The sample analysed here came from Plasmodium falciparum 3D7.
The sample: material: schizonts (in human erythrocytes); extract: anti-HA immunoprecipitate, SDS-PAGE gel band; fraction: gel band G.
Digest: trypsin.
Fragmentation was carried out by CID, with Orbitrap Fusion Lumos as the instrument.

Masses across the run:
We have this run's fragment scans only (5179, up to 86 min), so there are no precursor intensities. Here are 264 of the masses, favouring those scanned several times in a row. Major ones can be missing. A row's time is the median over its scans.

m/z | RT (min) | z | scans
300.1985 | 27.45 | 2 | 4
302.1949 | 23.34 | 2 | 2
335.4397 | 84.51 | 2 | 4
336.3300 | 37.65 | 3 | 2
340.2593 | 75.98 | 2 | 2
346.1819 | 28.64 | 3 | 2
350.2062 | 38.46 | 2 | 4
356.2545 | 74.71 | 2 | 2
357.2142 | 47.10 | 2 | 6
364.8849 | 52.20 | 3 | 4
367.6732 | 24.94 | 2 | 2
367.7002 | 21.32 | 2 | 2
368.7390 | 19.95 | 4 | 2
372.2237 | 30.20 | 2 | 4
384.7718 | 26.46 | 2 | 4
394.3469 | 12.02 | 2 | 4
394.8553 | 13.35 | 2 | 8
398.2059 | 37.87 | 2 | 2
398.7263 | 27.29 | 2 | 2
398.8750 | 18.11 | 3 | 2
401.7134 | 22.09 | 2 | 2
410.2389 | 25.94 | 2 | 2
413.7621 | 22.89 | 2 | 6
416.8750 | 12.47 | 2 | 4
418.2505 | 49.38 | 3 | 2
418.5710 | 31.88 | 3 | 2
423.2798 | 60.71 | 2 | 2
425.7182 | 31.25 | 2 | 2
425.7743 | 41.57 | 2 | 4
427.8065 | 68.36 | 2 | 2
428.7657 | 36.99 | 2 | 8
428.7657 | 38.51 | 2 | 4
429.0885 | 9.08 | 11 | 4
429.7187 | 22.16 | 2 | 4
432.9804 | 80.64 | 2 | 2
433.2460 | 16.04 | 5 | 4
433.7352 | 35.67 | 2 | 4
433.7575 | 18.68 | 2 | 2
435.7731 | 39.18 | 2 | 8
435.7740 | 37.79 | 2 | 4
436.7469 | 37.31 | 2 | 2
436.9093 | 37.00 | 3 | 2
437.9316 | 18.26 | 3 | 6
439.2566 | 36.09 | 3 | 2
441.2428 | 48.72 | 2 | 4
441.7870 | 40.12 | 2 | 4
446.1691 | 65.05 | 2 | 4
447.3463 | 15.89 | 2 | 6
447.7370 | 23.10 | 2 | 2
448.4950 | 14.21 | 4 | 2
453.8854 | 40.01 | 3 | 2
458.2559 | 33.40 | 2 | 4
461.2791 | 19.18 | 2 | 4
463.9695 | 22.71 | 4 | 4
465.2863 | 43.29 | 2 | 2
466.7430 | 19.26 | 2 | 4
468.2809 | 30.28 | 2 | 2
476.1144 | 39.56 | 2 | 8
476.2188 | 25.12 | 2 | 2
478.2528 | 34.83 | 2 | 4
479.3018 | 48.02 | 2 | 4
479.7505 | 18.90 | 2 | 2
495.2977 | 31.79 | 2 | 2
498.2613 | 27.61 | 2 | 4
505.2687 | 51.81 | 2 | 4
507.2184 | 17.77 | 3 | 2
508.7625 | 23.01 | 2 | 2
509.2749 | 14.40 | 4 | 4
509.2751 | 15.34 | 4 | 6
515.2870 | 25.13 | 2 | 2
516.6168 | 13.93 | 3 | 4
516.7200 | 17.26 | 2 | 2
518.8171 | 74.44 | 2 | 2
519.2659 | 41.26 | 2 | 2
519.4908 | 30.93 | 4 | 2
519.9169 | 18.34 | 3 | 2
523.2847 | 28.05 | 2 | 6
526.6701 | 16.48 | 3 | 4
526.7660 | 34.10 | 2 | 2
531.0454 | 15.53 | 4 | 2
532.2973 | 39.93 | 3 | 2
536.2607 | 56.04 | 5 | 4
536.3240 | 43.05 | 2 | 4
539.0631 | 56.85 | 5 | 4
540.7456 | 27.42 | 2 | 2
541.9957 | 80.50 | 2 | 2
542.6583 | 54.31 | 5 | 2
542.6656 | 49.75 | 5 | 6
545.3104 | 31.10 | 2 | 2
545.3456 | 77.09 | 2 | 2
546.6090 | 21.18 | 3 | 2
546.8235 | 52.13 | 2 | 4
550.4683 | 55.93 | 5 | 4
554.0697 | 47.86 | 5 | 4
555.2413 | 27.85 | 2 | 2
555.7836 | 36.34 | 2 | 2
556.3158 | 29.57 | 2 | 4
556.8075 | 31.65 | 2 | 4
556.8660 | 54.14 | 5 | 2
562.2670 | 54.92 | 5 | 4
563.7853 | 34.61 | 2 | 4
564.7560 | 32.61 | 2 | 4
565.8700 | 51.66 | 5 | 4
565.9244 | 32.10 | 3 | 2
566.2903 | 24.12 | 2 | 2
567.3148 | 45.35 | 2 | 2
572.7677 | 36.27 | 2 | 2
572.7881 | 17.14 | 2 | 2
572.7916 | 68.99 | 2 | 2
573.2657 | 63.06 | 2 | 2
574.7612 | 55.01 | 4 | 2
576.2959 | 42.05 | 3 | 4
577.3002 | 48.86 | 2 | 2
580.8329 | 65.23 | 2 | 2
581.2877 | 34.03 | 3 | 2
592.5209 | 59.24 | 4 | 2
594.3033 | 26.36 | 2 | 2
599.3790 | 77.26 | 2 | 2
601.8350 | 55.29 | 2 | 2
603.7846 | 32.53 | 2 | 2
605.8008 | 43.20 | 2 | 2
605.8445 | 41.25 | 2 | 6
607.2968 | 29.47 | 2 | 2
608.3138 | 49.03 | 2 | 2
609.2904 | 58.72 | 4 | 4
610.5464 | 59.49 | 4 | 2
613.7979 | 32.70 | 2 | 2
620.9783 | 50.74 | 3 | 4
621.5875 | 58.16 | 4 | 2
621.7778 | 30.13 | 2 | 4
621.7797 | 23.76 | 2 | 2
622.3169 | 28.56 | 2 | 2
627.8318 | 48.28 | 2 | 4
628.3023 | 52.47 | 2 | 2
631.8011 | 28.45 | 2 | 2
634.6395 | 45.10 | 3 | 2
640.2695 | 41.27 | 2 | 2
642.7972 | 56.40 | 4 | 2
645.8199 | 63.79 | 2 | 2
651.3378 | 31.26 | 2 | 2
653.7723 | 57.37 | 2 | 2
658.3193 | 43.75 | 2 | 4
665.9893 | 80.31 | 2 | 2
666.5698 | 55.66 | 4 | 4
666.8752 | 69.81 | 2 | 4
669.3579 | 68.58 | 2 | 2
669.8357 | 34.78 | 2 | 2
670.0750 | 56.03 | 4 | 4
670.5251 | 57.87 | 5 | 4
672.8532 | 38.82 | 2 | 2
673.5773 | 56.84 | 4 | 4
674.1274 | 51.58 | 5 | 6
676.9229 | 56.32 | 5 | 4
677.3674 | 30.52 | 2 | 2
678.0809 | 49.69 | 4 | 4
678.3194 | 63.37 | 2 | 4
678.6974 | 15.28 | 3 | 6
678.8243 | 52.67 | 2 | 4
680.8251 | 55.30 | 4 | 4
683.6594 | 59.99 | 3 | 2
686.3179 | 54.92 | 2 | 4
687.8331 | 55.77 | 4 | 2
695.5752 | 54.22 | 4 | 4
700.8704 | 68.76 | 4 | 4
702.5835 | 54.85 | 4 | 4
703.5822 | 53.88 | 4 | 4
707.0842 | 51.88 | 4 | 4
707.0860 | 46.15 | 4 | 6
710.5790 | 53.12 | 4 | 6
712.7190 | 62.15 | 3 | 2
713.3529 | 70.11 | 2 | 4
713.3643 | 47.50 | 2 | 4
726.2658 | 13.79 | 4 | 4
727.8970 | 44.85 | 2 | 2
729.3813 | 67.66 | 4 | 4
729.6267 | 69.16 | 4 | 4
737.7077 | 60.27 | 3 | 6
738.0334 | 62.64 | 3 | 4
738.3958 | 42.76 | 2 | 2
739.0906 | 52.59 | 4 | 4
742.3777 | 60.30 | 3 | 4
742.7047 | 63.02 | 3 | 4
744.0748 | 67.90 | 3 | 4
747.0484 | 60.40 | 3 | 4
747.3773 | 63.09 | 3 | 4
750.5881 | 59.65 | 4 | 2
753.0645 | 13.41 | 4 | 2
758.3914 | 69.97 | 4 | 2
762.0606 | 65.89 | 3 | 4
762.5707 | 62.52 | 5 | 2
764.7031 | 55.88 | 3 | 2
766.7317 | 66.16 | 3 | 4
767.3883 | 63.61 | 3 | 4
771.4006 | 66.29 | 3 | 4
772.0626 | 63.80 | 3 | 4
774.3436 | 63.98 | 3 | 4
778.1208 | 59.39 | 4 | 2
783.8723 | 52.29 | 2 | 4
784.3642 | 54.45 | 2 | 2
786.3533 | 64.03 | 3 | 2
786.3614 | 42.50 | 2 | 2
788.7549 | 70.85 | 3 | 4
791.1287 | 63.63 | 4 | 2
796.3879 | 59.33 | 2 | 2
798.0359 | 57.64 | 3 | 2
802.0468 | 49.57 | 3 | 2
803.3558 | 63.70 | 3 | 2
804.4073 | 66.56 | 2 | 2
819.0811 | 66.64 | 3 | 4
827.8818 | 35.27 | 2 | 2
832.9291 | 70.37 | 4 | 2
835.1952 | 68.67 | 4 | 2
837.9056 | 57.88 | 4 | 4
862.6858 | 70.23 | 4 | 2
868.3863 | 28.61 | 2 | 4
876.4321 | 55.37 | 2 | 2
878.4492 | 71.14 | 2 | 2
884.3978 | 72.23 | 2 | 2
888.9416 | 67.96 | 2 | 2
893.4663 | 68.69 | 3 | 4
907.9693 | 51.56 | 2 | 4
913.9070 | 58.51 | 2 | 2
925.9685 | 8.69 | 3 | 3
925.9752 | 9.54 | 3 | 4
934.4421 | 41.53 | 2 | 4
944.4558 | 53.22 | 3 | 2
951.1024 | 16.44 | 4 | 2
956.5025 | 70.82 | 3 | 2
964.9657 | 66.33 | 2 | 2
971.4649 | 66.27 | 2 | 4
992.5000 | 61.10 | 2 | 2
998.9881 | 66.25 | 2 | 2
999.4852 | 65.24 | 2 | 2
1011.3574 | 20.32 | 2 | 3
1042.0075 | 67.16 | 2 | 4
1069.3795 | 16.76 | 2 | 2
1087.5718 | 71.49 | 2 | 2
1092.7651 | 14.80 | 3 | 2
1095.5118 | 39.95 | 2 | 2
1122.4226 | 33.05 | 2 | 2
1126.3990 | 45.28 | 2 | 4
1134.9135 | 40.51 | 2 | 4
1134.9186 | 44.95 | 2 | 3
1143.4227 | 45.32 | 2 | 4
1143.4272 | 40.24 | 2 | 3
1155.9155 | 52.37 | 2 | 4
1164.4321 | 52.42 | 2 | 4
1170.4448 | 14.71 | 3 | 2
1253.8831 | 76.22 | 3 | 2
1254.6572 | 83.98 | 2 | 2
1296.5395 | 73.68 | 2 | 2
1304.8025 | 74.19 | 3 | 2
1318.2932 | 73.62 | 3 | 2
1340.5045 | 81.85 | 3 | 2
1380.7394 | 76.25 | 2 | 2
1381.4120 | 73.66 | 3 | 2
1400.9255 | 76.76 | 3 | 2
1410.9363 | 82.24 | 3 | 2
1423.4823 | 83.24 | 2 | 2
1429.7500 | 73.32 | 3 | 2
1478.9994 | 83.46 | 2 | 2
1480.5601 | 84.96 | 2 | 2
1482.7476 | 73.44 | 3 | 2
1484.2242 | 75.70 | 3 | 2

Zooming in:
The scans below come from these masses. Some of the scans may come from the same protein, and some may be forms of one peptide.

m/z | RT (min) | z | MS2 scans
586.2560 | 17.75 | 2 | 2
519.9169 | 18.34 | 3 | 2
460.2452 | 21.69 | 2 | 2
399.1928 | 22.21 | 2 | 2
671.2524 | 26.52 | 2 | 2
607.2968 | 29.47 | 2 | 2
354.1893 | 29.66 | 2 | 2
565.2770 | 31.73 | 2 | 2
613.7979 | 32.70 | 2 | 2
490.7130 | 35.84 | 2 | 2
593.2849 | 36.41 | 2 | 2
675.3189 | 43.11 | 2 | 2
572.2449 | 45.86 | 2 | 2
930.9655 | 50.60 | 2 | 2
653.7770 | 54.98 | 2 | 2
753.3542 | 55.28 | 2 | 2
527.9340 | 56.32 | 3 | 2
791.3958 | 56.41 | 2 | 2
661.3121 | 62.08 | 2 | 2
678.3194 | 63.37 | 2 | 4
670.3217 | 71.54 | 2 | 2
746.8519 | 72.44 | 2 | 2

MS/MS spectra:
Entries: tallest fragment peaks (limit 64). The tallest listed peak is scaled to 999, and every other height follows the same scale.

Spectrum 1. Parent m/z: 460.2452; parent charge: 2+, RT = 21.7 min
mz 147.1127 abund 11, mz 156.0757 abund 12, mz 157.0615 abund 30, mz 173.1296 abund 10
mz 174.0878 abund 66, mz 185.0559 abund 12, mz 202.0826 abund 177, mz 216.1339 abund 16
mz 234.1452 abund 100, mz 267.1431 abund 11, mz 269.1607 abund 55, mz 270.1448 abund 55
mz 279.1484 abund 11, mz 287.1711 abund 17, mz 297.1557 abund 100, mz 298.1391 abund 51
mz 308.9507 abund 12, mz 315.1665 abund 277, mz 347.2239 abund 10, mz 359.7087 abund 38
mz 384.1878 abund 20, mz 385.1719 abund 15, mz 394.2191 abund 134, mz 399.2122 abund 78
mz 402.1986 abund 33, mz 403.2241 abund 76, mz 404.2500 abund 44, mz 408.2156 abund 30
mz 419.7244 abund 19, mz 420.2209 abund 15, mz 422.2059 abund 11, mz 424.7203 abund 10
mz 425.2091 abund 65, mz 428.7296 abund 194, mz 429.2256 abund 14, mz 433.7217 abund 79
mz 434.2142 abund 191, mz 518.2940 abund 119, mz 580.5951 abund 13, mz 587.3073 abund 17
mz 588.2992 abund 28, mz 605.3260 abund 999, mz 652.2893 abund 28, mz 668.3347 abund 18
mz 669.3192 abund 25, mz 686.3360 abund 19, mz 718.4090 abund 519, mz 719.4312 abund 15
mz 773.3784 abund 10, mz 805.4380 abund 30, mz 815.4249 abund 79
Labelled peaks: y(1) at 147.1127, a(2) at 174.0878, b(2)-NH3 at 185.0559, b(2) at 202.0826, y(2)-H2O at 216.1339, y(2) at 234.1452, a(3) at 287.1711, b(3)-H2O at 297.1557, b(3)-NH3 at 298.1391, b(3) at 315.1665, y(3) at 347.2239, y(7)++ at 359.7087, b(4)-H2O at 384.1878, b(4)-NH3 at 385.1719, y(8)-H2O++ at 394.2191, b(4) at 402.1986, y(8)++ at 403.2241, y(4) at 404.2500, y(5) at 518.2940, y(6)-NH3 at 588.2992, y(6) at 605.3260, b(7)-H2O at 668.3347, b(7)-NH3 at 669.3192, y(7) at 718.4090, b(8) at 773.3784, y(8) at 805.4380
Top candidate: NSLSNGISK
Confidence: almost certain, 99%
Source protein: Nucleoplasmin-like domain-containing protein (PF3D7_0813300, C0H4U4)

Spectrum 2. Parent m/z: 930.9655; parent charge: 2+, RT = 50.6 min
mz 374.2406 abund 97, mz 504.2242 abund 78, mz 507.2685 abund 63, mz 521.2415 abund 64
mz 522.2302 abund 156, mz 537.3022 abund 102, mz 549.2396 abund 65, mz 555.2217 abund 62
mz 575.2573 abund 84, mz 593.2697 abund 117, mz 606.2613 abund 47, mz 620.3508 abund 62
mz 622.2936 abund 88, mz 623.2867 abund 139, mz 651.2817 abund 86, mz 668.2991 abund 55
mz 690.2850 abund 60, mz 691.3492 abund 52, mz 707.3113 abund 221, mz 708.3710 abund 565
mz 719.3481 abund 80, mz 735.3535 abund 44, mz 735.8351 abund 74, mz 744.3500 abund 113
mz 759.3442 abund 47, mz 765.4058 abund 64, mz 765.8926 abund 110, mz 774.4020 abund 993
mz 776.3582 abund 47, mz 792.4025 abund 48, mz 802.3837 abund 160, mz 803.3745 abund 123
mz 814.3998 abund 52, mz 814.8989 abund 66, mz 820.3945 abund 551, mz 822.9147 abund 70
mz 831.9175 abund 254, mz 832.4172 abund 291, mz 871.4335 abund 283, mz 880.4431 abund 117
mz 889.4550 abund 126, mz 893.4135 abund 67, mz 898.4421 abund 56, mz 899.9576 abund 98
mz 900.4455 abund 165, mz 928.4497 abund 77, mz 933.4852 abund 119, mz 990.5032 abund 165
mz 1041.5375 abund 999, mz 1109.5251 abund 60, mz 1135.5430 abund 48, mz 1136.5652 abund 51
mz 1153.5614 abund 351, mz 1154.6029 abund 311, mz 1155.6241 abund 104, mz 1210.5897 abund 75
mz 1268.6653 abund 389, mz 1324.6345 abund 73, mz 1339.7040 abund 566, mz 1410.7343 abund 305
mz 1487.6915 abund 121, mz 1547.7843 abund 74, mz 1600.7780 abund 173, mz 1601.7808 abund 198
Labelled peaks: y(3) at 374.2406, b(5)-H2O at 504.2242, b(5) at 522.2302, y(4) at 537.3022, b(6)-H2O at 575.2573, b(6) at 593.2697, int PDHAAN at 606.2613, b(7)-NH3 at 690.2850, y(6)-NH3 at 691.3492, b(7) at 707.3113, y(6) at 708.3710, b(14)-H2O++ at 735.3535, b(14)-NH3++ at 735.8351, b(14)++ at 744.3500, y(14)-NH3++ at 765.8926, y(14)++ at 774.4020, a(8) at 792.4025, b(8)-H2O at 802.3837, b(8)-NH3 at 803.3745, b(8) at 820.3945, y(15)-H2O++ at 822.9147, y(15)++ at 831.9175, y(15)++ isotope at 832.4172, y(7) at 871.4335, y(16)++ at 880.4431, y(8) at 928.4497, b(9) at 933.4852, b(10) at 990.5032, y(9) at 1041.5375, b(11)-H2O at 1135.5430, b(11) at 1153.5614, b(12) at 1210.5897, y(11) at 1268.6653, b(13) at 1324.6345, y(12) at 1339.7040, y(13) at 1410.7343, b(14) at 1487.6915, y(14) at 1547.7843, b(15) at 1600.7780, b(15) isotope at 1601.7808
Top candidate: TPDHAANIIGYGNYINK
Confidence: almost certain, 99%
Source protein: Serine-repeat antigen protein 6 (SERA6, Q9TY96)

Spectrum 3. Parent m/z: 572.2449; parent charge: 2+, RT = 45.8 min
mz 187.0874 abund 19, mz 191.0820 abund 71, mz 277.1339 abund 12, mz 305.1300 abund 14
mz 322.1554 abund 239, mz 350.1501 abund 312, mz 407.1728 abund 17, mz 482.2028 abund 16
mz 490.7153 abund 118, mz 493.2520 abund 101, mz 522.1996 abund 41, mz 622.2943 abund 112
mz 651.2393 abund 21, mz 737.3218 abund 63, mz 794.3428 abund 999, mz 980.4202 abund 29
Labelled peaks: a(2) at 322.1554, b(2) at 350.1501, b(3) at 407.1728, y(8)-NH3++ at 482.2028, y(8)++ at 490.7153, y(4) at 493.2520, b(4) at 522.1996, y(5) at 622.2943, b(5) at 651.2393, y(6) at 737.3218, y(7) at 794.3428, y(8) at 980.4202
Top candidate: YWGDEGNFR
Confidence: almost certain, 99%
Source protein: Serine-repeat antigen protein 6 (SERA6, Q9TY96)

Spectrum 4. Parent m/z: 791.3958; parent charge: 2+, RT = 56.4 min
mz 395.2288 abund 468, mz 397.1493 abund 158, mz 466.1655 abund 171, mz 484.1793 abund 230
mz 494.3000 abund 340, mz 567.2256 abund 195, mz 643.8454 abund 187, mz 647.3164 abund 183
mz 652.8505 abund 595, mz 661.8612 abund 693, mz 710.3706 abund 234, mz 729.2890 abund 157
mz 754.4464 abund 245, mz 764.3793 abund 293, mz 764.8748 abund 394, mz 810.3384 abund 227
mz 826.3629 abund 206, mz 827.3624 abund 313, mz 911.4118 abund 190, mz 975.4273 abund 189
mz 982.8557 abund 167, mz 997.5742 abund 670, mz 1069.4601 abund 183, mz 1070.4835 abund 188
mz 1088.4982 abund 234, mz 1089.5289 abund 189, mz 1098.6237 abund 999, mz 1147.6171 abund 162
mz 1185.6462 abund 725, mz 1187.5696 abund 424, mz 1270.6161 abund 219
Labelled peaks: y(3) at 395.2288, b(4) at 397.1493, b(5)-H2O at 466.1655, b(5) at 484.1793, y(4) at 494.3000, b(6)-H2O at 567.2256, y(12)-H2O++ at 652.8505, y(12)++ at 661.8612, y(13)-H2O++ at 710.3706, b(8) at 729.2890, y(6) at 754.4464, b(9)-H2O at 810.3384, b(10) at 975.4273, y(9) at 997.5742, b(11)-H2O at 1070.4835, b(11) at 1088.4982, y(10) at 1098.6237, y(11) at 1185.6462, b(12) at 1187.5696, b(13)-H2O at 1270.6161
Top candidate: GSDHSTGSVFIVTFK
Confidence: almost certain, 99%
Source protein: DNA/RNA-binding protein ALBA4 (ALBA4, A0A5K1K8Y8)

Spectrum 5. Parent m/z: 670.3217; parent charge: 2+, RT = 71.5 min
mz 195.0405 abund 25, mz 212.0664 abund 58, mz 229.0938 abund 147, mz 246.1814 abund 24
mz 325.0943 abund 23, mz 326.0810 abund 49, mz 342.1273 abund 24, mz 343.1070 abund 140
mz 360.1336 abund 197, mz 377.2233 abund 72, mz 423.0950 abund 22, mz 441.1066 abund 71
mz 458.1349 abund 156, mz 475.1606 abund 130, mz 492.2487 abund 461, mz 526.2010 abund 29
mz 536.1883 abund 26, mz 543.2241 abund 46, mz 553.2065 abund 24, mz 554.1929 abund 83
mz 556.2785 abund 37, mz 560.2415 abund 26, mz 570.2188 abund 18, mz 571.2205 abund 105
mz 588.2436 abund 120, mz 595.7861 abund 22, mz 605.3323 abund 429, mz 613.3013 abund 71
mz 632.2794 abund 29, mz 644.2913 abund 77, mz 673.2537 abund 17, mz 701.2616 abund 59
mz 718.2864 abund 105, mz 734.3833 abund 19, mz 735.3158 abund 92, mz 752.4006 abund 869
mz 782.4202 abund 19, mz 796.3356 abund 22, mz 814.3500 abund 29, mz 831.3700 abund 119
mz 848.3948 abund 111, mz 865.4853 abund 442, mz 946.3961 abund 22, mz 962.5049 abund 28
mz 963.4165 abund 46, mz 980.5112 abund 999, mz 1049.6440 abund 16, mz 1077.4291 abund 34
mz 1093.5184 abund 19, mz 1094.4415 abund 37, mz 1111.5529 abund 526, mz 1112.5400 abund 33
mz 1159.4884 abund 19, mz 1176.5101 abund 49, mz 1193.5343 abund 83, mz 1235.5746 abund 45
Labelled peaks: b(2)-NH3 at 212.0664, b(2) at 229.0938, y(2) at 246.1814, b(3)-NH3 at 343.1070, b(3) at 360.1336, y(3) at 377.2233, b(4)-NH3 at 458.1349, b(4) at 475.1606, y(4) at 492.2487, y(9)++ at 556.2785, b(5)-NH3 at 571.2205, b(5) at 588.2436, y(5) at 605.3323, y(10)++ at 613.3013, b(6)-NH3 at 718.2864, y(6)-H2O at 734.3833, b(6) at 735.3158, y(6) at 752.4006, b(7)-NH3 at 831.3700, b(7) at 848.3948, y(7) at 865.4853, b(8)-NH3 at 946.3961, y(8)-H2O at 962.5049, b(8) at 963.4165, y(8) at 980.5112, b(9)-NH3 at 1077.4291, y(9) at 1111.5529, b(10)-NH3 at 1176.5101, b(10) at 1193.5343
Top candidate: NNMDLFIDMVK
Confidence: almost certain, 99%
Source protein: Serine-repeat antigen protein 6 (SERA6, Q9TY96)

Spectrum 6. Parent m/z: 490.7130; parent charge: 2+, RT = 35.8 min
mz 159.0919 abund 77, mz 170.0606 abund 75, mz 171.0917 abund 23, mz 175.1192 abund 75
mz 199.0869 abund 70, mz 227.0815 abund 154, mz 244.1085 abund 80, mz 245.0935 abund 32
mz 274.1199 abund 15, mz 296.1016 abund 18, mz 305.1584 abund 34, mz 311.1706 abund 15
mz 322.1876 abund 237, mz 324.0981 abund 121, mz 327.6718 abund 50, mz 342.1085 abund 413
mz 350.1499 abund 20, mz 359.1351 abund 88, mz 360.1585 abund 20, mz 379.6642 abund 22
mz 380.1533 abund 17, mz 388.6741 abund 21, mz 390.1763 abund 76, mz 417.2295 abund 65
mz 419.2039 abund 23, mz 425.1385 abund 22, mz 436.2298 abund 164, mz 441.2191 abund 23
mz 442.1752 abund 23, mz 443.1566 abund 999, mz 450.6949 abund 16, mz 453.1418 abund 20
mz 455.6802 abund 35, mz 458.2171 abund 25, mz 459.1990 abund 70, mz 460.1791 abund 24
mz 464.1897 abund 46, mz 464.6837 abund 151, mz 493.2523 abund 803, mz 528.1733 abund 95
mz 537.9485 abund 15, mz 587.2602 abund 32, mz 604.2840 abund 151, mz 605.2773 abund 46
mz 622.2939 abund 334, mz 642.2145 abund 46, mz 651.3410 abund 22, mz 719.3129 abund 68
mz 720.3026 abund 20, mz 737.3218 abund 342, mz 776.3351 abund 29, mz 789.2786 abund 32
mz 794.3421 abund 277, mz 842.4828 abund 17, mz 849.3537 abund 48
Against scan 3, this peptide measures about 163.06 Da lighter. The peaks in common include that scan's y(4), y(5), y(6) and y(7). Moved by the same mass: scan 3's b(3) to 244.1085 (b(2) here), b(4) to 359.1351 (b(3) here).
Labelled peaks: W immonium at 159.0919, y(1) at 175.1192, b(2) at 244.1085, y(2)-NH3 at 305.1584, y(2) at 322.1876, b(3) at 359.1351, y(6)-H2O++ at 360.1585, y(7)-H2O++ at 388.6741, y(3)-NH3 at 419.2039, y(3) at 436.2298, y(4) at 493.2523, y(5)-H2O at 604.2840, y(5) at 622.2939, b(6)-NH3 at 642.2145, y(6)-H2O at 719.3129, y(6) at 737.3218, y(7)-H2O at 776.3351, b(7)-NH3 at 789.2786, y(7) at 794.3421
Top candidate: WGDEGNFR
Confidence: almost certain, 99%
Source protein: Serine-repeat antigen protein 6 (SERA6, Q9TY96)

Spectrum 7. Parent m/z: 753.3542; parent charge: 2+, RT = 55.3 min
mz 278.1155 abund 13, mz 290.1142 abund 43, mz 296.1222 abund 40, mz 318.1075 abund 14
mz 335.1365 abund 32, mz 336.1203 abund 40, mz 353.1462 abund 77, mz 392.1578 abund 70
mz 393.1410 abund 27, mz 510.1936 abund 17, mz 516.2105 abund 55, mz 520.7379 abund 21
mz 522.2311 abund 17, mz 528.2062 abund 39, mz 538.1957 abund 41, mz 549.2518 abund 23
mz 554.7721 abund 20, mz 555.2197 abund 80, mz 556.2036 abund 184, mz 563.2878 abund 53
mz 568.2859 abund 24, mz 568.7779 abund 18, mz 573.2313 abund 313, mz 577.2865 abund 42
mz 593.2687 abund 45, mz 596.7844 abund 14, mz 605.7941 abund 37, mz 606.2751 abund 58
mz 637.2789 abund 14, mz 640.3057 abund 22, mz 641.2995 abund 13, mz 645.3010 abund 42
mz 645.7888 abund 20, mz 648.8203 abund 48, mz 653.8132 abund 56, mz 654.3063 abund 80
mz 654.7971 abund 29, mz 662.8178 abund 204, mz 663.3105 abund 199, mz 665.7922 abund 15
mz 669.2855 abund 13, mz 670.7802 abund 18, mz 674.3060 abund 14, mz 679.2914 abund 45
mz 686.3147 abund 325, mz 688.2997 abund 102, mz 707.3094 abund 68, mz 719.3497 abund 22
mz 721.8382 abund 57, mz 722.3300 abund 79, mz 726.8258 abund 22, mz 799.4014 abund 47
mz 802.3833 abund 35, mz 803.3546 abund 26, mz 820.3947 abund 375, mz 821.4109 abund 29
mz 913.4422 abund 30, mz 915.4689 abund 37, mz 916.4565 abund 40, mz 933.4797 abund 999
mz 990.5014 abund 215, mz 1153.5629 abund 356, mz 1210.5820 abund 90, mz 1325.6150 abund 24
Against scan 2, the neutral mass is about 355.22 Da lighter. Recurring here: scan 2's b(5), b(6), b(7), b(8), b(9), b(10), b(11) and b(12). Shifted by that mass: scan 2's y(6) to 353.1462 (y(3) here), y(7) to 516.2105 (y(4) here), y(8) to 573.2313 (y(5) here), y(9) to 686.3147 (y(6) here), y(11) to 913.4422 (y(8) here).
Labelled peaks: y(2)-H2O at 278.1155, y(2) at 296.1222, y(3)-H2O at 335.1365, y(3)-NH3 at 336.1203, y(3) at 353.1462, int GYGN at 392.1578, y(4) at 516.2105, b(5) at 522.2311, y(5)-NH3 at 556.2036, b(11)-H2O++ at 568.2859, b(11)-NH3++ at 568.7779, y(5) at 573.2313, b(11)++ at 577.2865, b(6) at 593.2687, b(12)++ at 605.7941, y(12)-H2O++ at 645.3010, y(12)-NH3++ at 645.7888, b(13)-H2O++ at 653.8132, y(12)++ at 654.3063, b(13)++ at 662.8178, y(6)-NH3 at 669.2855, y(6) at 686.3147, b(7) at 707.3094, y(7) at 799.4014, b(8)-H2O at 802.3833, b(8) at 820.3947, y(8) at 913.4422, b(9)-H2O at 915.4689, b(9)-NH3 at 916.4565, b(9) at 933.4797, b(10) at 990.5014, b(11) at 1153.5629, b(12) at 1210.5820
Top candidate: TPDHAANIIGYGNY
Confidence: almost certain, 99%
Source protein: Serine-repeat antigen protein 6 (SERA6, Q9TY96)

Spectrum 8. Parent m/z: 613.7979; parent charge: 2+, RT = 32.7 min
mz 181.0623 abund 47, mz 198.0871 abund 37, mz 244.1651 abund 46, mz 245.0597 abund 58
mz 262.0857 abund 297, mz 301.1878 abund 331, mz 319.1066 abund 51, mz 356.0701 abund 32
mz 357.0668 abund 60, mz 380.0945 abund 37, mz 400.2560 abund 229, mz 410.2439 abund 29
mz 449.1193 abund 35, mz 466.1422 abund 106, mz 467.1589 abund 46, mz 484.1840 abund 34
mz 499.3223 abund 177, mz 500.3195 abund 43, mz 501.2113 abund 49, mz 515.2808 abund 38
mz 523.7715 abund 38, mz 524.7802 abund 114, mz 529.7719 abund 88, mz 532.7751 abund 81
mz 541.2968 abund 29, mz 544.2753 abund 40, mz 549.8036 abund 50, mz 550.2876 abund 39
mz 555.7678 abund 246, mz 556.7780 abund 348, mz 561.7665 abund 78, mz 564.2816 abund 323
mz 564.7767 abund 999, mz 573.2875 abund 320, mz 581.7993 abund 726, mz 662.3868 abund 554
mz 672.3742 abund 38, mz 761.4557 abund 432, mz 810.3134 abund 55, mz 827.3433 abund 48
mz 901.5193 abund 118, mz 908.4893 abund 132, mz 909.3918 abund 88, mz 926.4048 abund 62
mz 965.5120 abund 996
Labelled peaks: b(2)-CH4SO at 198.0871, y(2) at 244.1651, b(2)-NH3 at 245.0597, b(2) at 262.0857, y(3) at 301.1878, b(3) at 319.1066, y(4) at 400.2560, b(4)-NH3 at 449.1193, b(4) at 466.1422, y(5) at 499.3223, b(5)-CH4SO at 501.2113, y(10)-CH4SO++ at 524.7802, y(10)++ at 556.7780, parent-CH4SO++ at 581.7993, y(6) at 662.3868, y(7) at 761.4557, b(7)-NH3 at 810.3134, b(7) at 827.3433, y(9)-CH4SO at 901.5193, y(8) at 908.4893, b(8)-NH3 at 909.3918, b(8) at 926.4048, y(9) at 965.5120
Top candidate: NM[Oxidation]GM[Oxidation]VYVVGPK
Confidence: almost certain, 99%
Source protein: DNA/RNA-binding protein ALBA4 (ALBA4, A0A5K1K8Y8)

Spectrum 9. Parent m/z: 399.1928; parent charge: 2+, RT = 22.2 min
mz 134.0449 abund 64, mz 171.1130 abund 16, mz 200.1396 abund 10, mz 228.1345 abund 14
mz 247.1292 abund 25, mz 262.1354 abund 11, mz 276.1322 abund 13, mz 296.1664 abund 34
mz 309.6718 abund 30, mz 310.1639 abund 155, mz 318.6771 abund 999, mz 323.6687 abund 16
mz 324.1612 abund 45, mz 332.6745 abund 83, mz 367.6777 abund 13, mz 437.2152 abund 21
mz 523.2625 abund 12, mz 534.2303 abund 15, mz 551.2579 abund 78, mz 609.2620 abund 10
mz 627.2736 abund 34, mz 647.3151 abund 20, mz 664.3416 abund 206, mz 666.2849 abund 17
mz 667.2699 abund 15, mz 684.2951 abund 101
Labelled peaks: y(1) at 134.0449, b(2) at 171.1130, y(2) at 247.1292, b(5)++ at 276.1322, b(6)-H2O++ at 323.6687, b(6)-NH3++ at 324.1612, b(6)++ at 332.6745, b(4) at 437.2152, a(5) at 523.2625, b(5)-NH3 at 534.2303, b(5) at 551.2579, y(5)-H2O at 609.2620, y(5) at 627.2736, b(6)-NH3 at 647.3151, b(6) at 664.3416, y(6)-H2O at 666.2849, y(6)-NH3 at 667.2699, y(6) at 684.2951
Top candidate: LGEHNID
Confidence: almost certain, 99%
Source protein: Trypsin (P00761, Sus scrofa), a common contaminant

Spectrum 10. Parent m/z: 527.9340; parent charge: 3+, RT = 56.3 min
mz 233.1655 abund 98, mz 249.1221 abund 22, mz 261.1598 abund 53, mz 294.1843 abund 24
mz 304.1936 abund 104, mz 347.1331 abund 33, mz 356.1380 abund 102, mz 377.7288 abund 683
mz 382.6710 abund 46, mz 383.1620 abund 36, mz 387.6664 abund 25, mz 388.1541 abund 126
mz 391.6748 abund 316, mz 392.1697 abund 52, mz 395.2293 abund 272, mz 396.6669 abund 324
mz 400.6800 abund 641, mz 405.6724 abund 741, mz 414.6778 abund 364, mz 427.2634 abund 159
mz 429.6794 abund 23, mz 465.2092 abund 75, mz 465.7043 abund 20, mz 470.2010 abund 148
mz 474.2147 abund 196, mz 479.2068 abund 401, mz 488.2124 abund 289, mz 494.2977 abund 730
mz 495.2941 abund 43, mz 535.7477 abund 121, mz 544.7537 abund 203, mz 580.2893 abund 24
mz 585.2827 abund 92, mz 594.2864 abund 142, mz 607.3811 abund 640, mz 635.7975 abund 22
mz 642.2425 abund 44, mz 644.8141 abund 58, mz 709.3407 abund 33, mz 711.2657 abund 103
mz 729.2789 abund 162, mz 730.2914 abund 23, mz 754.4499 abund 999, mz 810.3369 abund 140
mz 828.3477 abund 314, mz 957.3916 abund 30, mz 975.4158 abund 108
Same neutral mass as scan 4, at another charge and at about the same time. Shared peaks include that scan's b(8), b(10), y(3), y(4) and y(6).
Labelled peaks: int FI-CO at 233.1655, int TF at 249.1221, int FI at 261.1598, y(2) at 294.1843, y(5)++ at 304.1936, b(8)-H2O++ at 356.1380, y(6)++ at 377.7288, y(3) at 395.2293, b(9)-H2O++ at 405.6724, b(9)++ at 414.6778, y(7)++ at 427.2634, b(10)-H2O++ at 479.2068, b(10)++ at 488.2124, y(4) at 494.2977, b(11)-H2O++ at 535.7477, b(11)++ at 544.7537, b(12)-H2O++ at 585.2827, b(12)++ at 594.2864, y(5) at 607.3811, b(7) at 642.2425, b(13)++ at 644.8141, b(14)-H2O++ at 709.3407, b(8)-H2O at 711.2657, b(8) at 729.2789, y(6) at 754.4499, b(9)-H2O at 810.3369, b(9) at 828.3477, b(10) at 975.4158
Top candidate: GSDHSTGSVFIVTFK
Confidence: almost certain, 99%
Source protein: DNA/RNA-binding protein ALBA4 (ALBA4, A0A5K1K8Y8)

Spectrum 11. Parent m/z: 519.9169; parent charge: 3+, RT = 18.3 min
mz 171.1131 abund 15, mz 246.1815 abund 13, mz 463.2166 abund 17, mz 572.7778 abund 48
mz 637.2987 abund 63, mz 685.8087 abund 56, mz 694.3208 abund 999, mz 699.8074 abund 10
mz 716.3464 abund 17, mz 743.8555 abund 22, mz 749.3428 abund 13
Labelled peaks: b(2) at 171.1131, y(2) at 246.1815, y(12)+++ at 463.2166, y(10)++ at 572.7778, y(11)++ at 637.2987, y(12)-NH3++ at 685.8087, y(12)++ at 694.3208, y(6) at 716.3464, y(13)++ at 743.8555
Top candidate: AVNENGEKPDEEVK
Confidence: highly likely, 90%
Source protein: DNA/RNA-binding protein ALBA4 (ALBA4, A0A5K1K8Y8)

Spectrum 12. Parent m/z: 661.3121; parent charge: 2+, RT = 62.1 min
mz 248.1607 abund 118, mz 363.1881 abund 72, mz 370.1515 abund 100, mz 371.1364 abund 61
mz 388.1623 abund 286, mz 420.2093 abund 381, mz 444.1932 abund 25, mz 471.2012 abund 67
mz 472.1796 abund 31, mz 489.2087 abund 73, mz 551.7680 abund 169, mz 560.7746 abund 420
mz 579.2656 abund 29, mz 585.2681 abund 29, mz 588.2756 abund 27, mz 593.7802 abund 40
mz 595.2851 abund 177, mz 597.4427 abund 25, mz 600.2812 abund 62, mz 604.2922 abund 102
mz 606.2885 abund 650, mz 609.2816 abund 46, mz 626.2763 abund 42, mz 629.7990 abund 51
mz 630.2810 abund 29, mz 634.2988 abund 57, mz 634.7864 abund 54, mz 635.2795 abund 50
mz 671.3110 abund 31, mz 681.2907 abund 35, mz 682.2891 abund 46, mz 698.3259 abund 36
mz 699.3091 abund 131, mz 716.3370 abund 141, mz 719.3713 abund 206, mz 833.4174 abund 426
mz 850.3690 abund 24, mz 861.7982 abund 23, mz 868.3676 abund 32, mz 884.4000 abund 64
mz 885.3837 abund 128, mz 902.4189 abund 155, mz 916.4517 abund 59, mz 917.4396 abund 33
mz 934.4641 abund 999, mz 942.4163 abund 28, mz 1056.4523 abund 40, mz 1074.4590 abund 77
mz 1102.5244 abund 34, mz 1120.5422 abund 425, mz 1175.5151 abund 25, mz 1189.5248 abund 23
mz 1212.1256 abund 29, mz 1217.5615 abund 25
Labelled peaks: y(2) at 248.1607, y(3) at 363.1881, b(3)-H2O at 370.1515, b(3)-NH3 at 371.1364, b(3) at 388.1623, y(4) at 420.2093, b(4)-H2O at 471.2012, b(4)-NH3 at 472.1796, b(4) at 489.2087, y(9)-H2O++ at 551.7680, y(9)++ at 560.7746, y(5)-H2O at 588.2756, y(10)-H2O++ at 595.2851, y(10)++ at 604.2922, y(5) at 606.2885, b(6)-H2O at 698.3259, b(6)-NH3 at 699.3091, b(6) at 716.3370, y(6) at 719.3713, y(7) at 833.4174, b(7)-H2O at 884.4000, b(7)-NH3 at 885.3837, b(7) at 902.4189, y(8)-H2O at 916.4517, y(8)-NH3 at 917.4396, y(8) at 934.4641, b(8)-NH3 at 942.4163, b(9)-H2O at 1056.4523, b(9) at 1074.4590, y(9)-H2O at 1102.5244, y(9) at 1120.5422, b(10) at 1175.5151
Top candidate: NSWTNLWGDTK
Confidence: almost certain, 99%
Source protein: Serine-repeat antigen protein 6 (SERA6, Q9TY96)

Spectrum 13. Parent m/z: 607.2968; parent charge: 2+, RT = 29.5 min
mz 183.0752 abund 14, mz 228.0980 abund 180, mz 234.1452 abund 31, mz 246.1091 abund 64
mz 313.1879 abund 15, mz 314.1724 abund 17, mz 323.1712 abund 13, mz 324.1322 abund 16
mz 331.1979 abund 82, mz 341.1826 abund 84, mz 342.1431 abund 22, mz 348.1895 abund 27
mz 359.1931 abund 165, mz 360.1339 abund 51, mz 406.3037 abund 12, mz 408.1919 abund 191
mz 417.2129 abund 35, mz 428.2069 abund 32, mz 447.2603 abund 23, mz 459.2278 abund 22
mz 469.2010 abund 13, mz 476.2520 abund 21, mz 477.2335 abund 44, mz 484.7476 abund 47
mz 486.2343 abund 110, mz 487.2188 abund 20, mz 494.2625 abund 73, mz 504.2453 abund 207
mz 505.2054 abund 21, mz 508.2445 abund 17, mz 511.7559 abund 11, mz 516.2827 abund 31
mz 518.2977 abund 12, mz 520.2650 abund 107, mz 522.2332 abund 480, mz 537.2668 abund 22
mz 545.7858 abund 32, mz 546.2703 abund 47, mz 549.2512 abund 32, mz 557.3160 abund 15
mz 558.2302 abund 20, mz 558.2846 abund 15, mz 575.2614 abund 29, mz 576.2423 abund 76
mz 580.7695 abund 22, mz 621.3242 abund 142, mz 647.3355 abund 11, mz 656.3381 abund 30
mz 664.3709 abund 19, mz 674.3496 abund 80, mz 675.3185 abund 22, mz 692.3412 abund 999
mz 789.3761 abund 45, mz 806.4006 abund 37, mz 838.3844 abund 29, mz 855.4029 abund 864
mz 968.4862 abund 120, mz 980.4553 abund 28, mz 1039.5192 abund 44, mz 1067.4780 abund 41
Labelled peaks: b(3)-H2O at 228.0980, y(2) at 234.1452, b(3) at 246.1091, a(4) at 331.1979, b(4)-H2O at 341.1826, int ALY at 348.1895, b(4) at 359.1931, int ANC[Propionamide] at 360.1339, y(3) at 408.1919, y(7)++ at 428.2069, int ALYV at 447.2603, y(8)++ at 484.7476, b(5)-H2O at 504.2453, y(4)-NH3 at 505.2054, y(9)-NH3++ at 511.7559, y(9)++ at 520.2650, y(4) at 522.2332, y(5)-H2O at 575.2614, y(5)-NH3 at 576.2423, b(6) at 621.3242, b(7)-H2O at 674.3496, y(6)-NH3 at 675.3185, y(6) at 692.3412, b(8)-NH3 at 789.3761, b(8) at 806.4006, y(7)-NH3 at 838.3844, y(7) at 855.4029, y(8) at 968.4862, b(9) at 980.4553, y(9) at 1039.5192, b(10) at 1067.4780
Top candidate: SSALYVANC[Propionamide]SK
Confidence: highly likely, 90%
Source protein: Serine-repeat antigen protein 6 (SERA6, Q9TY96)

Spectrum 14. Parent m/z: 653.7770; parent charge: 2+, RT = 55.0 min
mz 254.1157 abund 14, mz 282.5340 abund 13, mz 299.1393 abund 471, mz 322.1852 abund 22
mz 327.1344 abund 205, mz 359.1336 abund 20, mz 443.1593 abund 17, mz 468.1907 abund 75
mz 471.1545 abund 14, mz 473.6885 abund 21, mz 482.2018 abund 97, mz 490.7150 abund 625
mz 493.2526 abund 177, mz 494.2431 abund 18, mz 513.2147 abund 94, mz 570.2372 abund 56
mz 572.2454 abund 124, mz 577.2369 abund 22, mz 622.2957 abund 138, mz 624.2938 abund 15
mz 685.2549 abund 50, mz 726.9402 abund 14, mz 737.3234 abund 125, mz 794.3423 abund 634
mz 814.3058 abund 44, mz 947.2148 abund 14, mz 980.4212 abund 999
Against scan 3, this peptide measures about 163.06 Da heavier. Shared peaks include scan 3's y(4), y(5), y(6), y(7), y(8) and y(8)++. Moved by the same mass: scan 3's b(2) to 513.2147 (b(3) here), b(3) to 570.2372 (b(4) here), b(4) to 685.2549 (b(5) here), b(5) to 814.3058 (b(6) here).
Labelled peaks: a(2) at 299.1393, y(2) at 322.1852, b(2) at 327.1344, int WGD at 359.1336, y(8)-NH3++ at 482.2018, y(8)++ at 490.7150, y(4) at 493.2526, b(3) at 513.2147, b(4) at 570.2372, y(9)++ at 572.2454, y(5) at 622.2957, b(5) at 685.2549, y(6) at 737.3234, y(7) at 794.3423, b(6) at 814.3058, y(8) at 980.4212
Top candidate: YYWGDEGNFR
Confidence: almost certain, 99%
Source protein: Serine-repeat antigen protein 6 (SERA6, Q9TY96)

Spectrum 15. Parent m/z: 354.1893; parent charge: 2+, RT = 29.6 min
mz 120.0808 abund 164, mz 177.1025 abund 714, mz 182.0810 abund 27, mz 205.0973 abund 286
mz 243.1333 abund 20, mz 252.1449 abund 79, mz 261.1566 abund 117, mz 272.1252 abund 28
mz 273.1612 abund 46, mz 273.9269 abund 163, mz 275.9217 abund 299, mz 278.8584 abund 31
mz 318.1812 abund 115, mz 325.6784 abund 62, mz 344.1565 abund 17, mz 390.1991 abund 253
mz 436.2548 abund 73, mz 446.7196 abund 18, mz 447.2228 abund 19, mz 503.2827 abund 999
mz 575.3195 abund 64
Labelled peaks: F immonium at 120.0808, a(2) at 177.1025, b(2) at 205.0973, int LE at 243.1333, y(5)++ at 252.1449, y(3) at 261.1566, b(3) at 318.1812, y(6)++ at 325.6784, y(4) at 390.1991, b(4) at 447.2228, y(5) at 503.2827
Top candidate: GFLEGGK
Confidence: highly likely, 95%
Source protein: Trypsin (P00761, Sus scrofa), a common contaminant

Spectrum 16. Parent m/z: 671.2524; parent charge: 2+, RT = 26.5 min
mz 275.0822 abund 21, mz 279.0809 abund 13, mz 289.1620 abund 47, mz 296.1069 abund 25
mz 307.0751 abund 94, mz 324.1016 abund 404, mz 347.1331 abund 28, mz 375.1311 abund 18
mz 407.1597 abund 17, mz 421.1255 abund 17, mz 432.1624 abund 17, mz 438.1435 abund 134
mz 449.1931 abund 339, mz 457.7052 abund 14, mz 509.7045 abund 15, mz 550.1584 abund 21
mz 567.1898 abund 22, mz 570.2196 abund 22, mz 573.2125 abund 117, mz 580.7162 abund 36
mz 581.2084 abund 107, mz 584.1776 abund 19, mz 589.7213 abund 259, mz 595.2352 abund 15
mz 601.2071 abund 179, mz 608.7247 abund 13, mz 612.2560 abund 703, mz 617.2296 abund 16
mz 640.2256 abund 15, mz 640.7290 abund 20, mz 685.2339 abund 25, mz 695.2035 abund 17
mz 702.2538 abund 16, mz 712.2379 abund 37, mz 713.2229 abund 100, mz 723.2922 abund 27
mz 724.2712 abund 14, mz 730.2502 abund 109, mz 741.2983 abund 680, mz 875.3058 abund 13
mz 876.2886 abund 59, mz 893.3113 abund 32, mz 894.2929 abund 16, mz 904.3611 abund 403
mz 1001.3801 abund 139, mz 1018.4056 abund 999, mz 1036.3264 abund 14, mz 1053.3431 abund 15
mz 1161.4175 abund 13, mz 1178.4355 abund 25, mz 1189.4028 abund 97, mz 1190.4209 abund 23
Labelled peaks: int C[Carbamidomethyl]N at 275.0822, y(2) at 289.1620, a(2) at 296.1069, b(2) at 324.1016, y(3)-NH3 at 432.1624, b(3) at 438.1435, y(3) at 449.1931, y(7)++ at 509.7045, int C[Carbamidomethyl]NYE at 567.1898, int NYEY at 570.2196, a(4) at 573.2125, y(8)-H2O++ at 580.7162, y(8)-NH3++ at 581.2084, b(4)-NH3 at 584.1776, y(8)++ at 589.7213, y(4)-NH3 at 595.2352, b(4) at 601.2071, y(4) at 612.2560, a(5) at 702.2538, b(5)-H2O at 712.2379, b(5)-NH3 at 713.2229, y(5)-H2O at 723.2922, y(5)-NH3 at 724.2712, b(5) at 730.2502, y(5) at 741.2983, b(6)-H2O at 875.3058, b(6)-NH3 at 876.2886, b(6) at 893.3113, y(6) at 904.3611, y(7)-NH3 at 1001.3801, y(7) at 1018.4056, b(7)-NH3 at 1036.3264, b(7) at 1053.3431, y(8)-NH3 at 1161.4175, y(8) at 1178.4355
Top candidate: YC[Carbamidomethyl]NYEYC[Carbamidomethyl]NR
Confidence: almost certain, 99%
Source protein: Serine-repeat antigen protein 6 (SERA6, Q9TY96)

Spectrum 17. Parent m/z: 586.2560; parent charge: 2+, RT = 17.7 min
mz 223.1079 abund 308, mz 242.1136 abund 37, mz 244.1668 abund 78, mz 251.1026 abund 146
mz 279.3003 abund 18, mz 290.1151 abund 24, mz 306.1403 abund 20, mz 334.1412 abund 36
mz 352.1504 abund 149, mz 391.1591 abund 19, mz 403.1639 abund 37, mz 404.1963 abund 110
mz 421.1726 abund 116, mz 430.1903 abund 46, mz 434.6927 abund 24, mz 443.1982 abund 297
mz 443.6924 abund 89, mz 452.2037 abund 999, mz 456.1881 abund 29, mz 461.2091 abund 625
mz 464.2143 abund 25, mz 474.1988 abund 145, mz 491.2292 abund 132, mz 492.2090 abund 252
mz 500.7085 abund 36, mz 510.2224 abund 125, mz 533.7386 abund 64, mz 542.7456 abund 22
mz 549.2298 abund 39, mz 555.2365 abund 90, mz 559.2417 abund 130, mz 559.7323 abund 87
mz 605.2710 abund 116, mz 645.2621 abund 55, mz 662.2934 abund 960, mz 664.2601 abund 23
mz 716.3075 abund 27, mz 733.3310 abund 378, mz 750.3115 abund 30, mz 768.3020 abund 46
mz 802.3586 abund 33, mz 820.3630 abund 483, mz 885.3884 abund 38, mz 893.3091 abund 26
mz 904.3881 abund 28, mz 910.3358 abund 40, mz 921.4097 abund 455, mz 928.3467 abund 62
Labelled peaks: a(2) at 223.1079, y(2) at 244.1668, b(2) at 251.1026, b(3)-H2O at 334.1412, b(3) at 352.1504, y(3) at 404.1963, b(4)-H2O at 421.1726, y(9)-H2O++ at 452.2037, y(9)++ at 461.2091, y(4)-NH3 at 474.1988, y(4) at 491.2292, b(5)-H2O at 492.2090, b(5) at 510.2224, y(10)-H2O++ at 533.7386, y(10)++ at 542.7456, b(6)-H2O at 549.2298, y(5) at 605.2710, y(6)-NH3 at 645.2621, y(6) at 662.2934, b(7)-NH3 at 664.2601, y(7)-NH3 at 716.3075, y(7) at 733.3310, b(8)-H2O at 750.3115, y(8)-H2O at 802.3586, y(8) at 820.3630, y(9)-NH3 at 904.3881, b(9)-H2O at 910.3358, y(9) at 921.4097, b(9) at 928.3467
Top candidate: SYTSAGNSC[Carbamidomethyl]PK
Confidence: almost certain, 99%
Source protein: Serine-repeat antigen protein 6 (SERA6, Q9TY96)

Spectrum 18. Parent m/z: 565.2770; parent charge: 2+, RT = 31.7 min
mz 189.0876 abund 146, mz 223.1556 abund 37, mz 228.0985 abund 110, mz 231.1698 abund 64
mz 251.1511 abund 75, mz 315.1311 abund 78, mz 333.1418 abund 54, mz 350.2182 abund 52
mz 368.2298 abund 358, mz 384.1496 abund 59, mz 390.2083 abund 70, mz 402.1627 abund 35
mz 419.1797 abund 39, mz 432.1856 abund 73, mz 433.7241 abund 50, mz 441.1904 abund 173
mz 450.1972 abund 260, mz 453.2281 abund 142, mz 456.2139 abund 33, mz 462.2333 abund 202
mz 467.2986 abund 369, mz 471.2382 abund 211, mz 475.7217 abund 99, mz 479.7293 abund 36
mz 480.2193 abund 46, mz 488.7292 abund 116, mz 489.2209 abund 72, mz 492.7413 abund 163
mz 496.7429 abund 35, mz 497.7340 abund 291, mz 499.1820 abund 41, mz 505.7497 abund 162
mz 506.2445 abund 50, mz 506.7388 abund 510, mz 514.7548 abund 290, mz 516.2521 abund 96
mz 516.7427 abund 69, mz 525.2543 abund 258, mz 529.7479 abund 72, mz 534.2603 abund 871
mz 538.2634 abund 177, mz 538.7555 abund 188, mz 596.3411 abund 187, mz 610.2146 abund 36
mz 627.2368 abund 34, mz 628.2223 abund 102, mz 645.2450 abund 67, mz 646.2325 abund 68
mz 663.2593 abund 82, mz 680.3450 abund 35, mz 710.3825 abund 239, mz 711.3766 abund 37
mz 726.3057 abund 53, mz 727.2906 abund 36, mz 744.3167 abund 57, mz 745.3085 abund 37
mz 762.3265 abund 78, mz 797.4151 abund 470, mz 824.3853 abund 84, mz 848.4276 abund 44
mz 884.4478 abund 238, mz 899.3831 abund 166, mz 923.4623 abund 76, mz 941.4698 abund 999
Labelled peaks: b(2) at 189.0876, int HI-CO at 223.1556, b(3)-H2O at 228.0985, y(2) at 231.1698, int HI at 251.1511, b(4)-H2O at 315.1311, b(4) at 333.1418, y(3)-H2O at 350.2182, y(3) at 368.2298, y(7)-H2O++ at 390.2083, b(5)-H2O at 402.1627, y(8)-H2O++ at 433.7241, b(9)-H2O++ at 441.1904, b(9)++ at 450.1972, y(9)-H2O++ at 462.2333, y(4) at 467.2986, y(9)++ at 471.2382, int NEVH at 480.2193, b(10)-H2O++ at 497.7340, y(10)-H2O++ at 505.7497, y(10)-NH3++ at 506.2445, b(10)++ at 506.7388, y(10)++ at 514.7548, y(5) at 596.3411, b(7)-H2O at 645.2450, b(7)-NH3 at 646.2325, b(7) at 663.2593, y(6) at 710.3825, b(8)-H2O at 744.3167, b(8) at 762.3265, y(7) at 797.4151, y(8) at 884.4478, b(9) at 899.3831, y(9)-H2O at 923.4623, y(9) at 941.4698
Top candidate: TSGSSNEVHIV
Confidence: almost certain, 99%
Source protein: Nucleoplasmin-like domain-containing protein (PF3D7_0813300, C0H4U4)

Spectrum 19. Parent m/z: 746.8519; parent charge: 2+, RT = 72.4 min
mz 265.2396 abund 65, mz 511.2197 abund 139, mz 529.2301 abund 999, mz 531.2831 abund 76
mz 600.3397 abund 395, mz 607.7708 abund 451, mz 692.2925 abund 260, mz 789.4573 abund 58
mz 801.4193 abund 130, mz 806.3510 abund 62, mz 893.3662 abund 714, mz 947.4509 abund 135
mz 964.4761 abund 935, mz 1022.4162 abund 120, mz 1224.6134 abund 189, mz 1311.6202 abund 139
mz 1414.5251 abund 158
Labelled peaks: y(4)-H2O at 511.2197, y(4) at 529.2301, b(5) at 600.3397, y(5) at 692.2925, b(7) at 801.4193, y(6) at 806.3510, y(7) at 893.3662, b(8)-NH3 at 947.4509, b(8) at 964.4761, y(8) at 1022.4162, b(10) at 1224.6134, b(11) at 1311.6202
Top candidate: FLPLESNYPYSY
Confidence: almost certain, 99%
Source protein: Serine-repeat antigen protein 6 (SERA6, Q9TY96)

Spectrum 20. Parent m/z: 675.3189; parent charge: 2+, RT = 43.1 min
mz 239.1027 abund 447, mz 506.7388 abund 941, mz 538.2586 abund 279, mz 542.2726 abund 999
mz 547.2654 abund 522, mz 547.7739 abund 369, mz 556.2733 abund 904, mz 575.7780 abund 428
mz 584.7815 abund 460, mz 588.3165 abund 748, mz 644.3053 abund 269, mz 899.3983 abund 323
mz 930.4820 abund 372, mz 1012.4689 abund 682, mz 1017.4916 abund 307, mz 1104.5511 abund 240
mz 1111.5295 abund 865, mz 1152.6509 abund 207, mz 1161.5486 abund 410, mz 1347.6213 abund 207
Relative to scan 18, this peptide measures about 220.08 Da heavier. Recurring here: scan 18's b(9) and b(10)++. Moved by the same mass: that scan's y(3) to 588.3165 (y(5) here), y(6) to 930.4820 (y(8) here), y(7) to 1017.4916 (y(9) here), y(8) to 1104.5511 (y(10) here), y(9) to 1161.5486 (y(11) here).
Labelled peaks: y(2) at 239.1027, b(10)++ at 506.7388, b(11)-H2O++ at 547.2654, b(11)++ at 556.2733, b(12)-H2O++ at 575.7780, b(12)++ at 584.7815, y(5) at 588.3165, b(9) at 899.3983, y(8) at 930.4820, b(10) at 1012.4689, y(9) at 1017.4916, y(10) at 1104.5511, b(11) at 1111.5295, y(11) at 1161.5486
Top candidate: TSGSSNEVHIVGY
Confidence: almost certain, 99%
Source protein: Nucleoplasmin-like domain-containing protein (PF3D7_0813300, C0H4U4)

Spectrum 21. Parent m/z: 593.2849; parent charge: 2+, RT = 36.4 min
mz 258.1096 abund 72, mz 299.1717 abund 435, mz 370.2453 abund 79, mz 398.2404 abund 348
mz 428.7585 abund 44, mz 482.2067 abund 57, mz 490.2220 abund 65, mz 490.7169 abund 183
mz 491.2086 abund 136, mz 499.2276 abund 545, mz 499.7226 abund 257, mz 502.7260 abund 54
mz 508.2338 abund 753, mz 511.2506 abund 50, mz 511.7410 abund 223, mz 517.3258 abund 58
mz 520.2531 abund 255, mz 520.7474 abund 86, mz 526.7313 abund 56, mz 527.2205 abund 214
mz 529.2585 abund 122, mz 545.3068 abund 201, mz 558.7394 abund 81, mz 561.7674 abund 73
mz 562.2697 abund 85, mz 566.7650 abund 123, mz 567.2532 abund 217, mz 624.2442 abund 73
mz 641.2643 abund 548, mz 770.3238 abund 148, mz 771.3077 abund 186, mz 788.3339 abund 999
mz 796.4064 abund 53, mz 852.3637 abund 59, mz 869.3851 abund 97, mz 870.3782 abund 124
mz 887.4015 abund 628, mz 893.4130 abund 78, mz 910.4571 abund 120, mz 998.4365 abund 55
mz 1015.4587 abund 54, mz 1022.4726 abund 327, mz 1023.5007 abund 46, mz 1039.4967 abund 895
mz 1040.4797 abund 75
Labelled peaks: y(2)-H2O at 258.1096, b(3) at 299.1717, a(4) at 370.2453, b(4) at 398.2404, y(8)-H2O++ at 499.2276, y(8)-NH3++ at 499.7226, y(8)++ at 508.2338, b(9)-H2O++ at 511.2506, b(9)-NH3++ at 511.7410, b(9)++ at 520.2531, y(4) at 527.2205, b(5) at 545.3068, y(5)-NH3 at 624.2442, y(5) at 641.2643, y(6)-H2O at 770.3238, y(6)-NH3 at 771.3077, y(6) at 788.3339, b(7) at 796.4064, y(7)-H2O at 869.3851, y(7)-NH3 at 870.3782, y(7) at 887.4015, b(8) at 910.4571, y(8)-NH3 at 998.4365, y(8) at 1015.4587, b(9)-NH3 at 1022.4726, b(9) at 1039.4967
Top candidate: GLQVFNHNEQ
Confidence: almost certain, 99%
Source protein: DNA/RNA-binding protein ALBA4 (ALBA4, A0A5K1K8Y8)

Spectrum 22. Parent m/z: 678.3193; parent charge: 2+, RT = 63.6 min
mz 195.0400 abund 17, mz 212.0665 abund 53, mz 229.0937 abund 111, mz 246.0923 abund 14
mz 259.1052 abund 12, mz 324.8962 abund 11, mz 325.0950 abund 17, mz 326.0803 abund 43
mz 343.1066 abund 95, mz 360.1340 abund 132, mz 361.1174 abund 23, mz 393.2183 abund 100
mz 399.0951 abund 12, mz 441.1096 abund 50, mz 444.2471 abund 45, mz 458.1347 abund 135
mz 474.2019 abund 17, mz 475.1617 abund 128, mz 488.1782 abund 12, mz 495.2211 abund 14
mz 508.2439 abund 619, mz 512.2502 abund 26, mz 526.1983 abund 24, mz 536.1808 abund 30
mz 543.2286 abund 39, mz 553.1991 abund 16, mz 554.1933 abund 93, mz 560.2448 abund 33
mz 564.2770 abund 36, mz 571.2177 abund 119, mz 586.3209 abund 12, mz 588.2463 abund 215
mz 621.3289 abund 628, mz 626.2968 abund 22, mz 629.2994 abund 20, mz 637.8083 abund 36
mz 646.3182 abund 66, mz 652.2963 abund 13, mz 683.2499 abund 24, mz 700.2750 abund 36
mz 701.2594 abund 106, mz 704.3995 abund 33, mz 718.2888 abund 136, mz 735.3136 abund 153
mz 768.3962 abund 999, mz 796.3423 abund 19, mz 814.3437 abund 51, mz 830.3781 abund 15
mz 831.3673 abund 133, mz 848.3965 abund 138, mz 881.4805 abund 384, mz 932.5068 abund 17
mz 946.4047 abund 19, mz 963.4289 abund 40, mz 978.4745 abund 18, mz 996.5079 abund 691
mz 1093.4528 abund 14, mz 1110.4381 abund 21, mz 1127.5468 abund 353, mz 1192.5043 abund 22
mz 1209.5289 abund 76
Relative to scan 5, the neutral mass is about 16.00 Da heavier. The peaks in common include that scan's b(2), b(3), b(4), b(5), b(6), b(7) and b(8). Shifted by that mass: scan 5's b(10) to 1209.5289, y(3) to 393.2183, y(4) to 508.2439, y(5) to 621.3289, y(6) to 768.3962.
Labelled peaks: b(2)-NH3 at 212.0665, b(2) at 229.0937, int NM at 246.0923, b(3)-NH3 at 343.1066, b(3) at 360.1340, int NMD at 361.1174, y(3) at 393.2183, y(4)-CH4SO at 444.2471, b(4)-NH3 at 458.1347, int NMDL at 474.2019, b(4) at 475.1617, y(4) at 508.2439, y(9)++ at 564.2770, b(5)-NH3 at 571.2177, b(5) at 588.2463, y(5) at 621.3289, parent-CH4SO++ at 646.3182, y(6)-CH4SO at 704.3995, b(6)-NH3 at 718.2888, b(6) at 735.3136, y(6) at 768.3962, b(7)-NH3 at 831.3673, b(7) at 848.3965, y(7) at 881.4805, y(8)-CH4SO at 932.5068, b(8)-NH3 at 946.4047, b(8) at 963.4289, y(8) at 996.5079, y(9) at 1127.5468, b(10)-NH3 at 1192.5043, b(10) at 1209.5289
Top candidate: NNMDLFIDM[Oxidation]VK
Confidence: almost certain, 99%
Source protein: Serine-repeat antigen protein 6 (SERA6, Q9TY96)

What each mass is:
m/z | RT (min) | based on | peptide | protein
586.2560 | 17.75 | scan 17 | SYTSAGNSC[Carbamidomethyl]PK | SERA6
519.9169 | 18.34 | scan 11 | AVNENGEKPDEEVK | ALBA4
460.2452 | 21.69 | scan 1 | NSLSNGISK | Nucleoplasmin-like domain-containing protein (C0H4U4)
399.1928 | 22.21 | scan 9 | LGEHNID | Trypsin (P00761) of Sus scrofa, a contaminant
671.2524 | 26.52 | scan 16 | YC[Carbamidomethyl]NYEYC[Carbamidomethyl]NR | SERA6
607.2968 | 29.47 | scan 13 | SSALYVANC[Propionamide]SK | SERA6
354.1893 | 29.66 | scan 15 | GFLEGGK | Trypsin (P00761) of Sus scrofa, a contaminant
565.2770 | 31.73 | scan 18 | TSGSSNEVHIV | Nucleoplasmin-like domain-containing protein (C0H4U4)
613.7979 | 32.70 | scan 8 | NM[Oxidation]GM[Oxidation]VYVVGPK | ALBA4
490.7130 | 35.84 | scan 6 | WGDEGNFR | SERA6
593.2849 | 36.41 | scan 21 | GLQVFNHNEQ | ALBA4
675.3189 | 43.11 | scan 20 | TSGSSNEVHIVGY | Nucleoplasmin-like domain-containing protein (C0H4U4)
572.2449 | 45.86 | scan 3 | YWGDEGNFR | SERA6
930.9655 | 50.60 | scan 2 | TPDHAANIIGYGNYINK | SERA6
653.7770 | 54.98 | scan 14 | YYWGDEGNFR | SERA6
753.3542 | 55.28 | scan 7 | TPDHAANIIGYGNY | SERA6
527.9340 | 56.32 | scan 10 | GSDHSTGSVFIVTFK | ALBA4
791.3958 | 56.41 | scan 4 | GSDHSTGSVFIVTFK | ALBA4
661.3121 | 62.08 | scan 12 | NSWTNLWGDTK | SERA6
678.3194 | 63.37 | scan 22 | NNMDLFIDM[Oxidation]VK | SERA6
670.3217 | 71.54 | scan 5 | NNMDLFIDMVK | SERA6
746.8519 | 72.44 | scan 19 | FLPLESNYPYSY | SERA6

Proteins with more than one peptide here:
- Scans 1, 18 and 20: 3 peptides of Nucleoplasmin-like domain-containing protein (PF3D7_0813300, C0H4U4). These scans cover residues 80-92 and 129-137 of its 315 residues.
- Scans 2, 3, 5, 6, 7, 12, 13, 14, 16, 17, 19 and 22: 11 peptides of Serine-repeat antigen protein 6 (SERA6, Q9TY96). These scans cover residues 614-622, 667-677, 702-722, 725-735, 761-771, 807-823 and 839-848 of its 1031 residues.
- Scans 4, 8, 10, 11 and 21: 4 peptides of DNA/RNA-binding protein ALBA4 (ALBA4, A0A5K1K8Y8). These scans cover residues 185-198, 226-240, 250-260 and 363-372 of its 372 residues.
- Scans 9 and 15: 2 peptides of Trypsin (P00761, Sus scrofa), a common contaminant. These scans cover residues 58-64 and 172-178 of its 231 residues.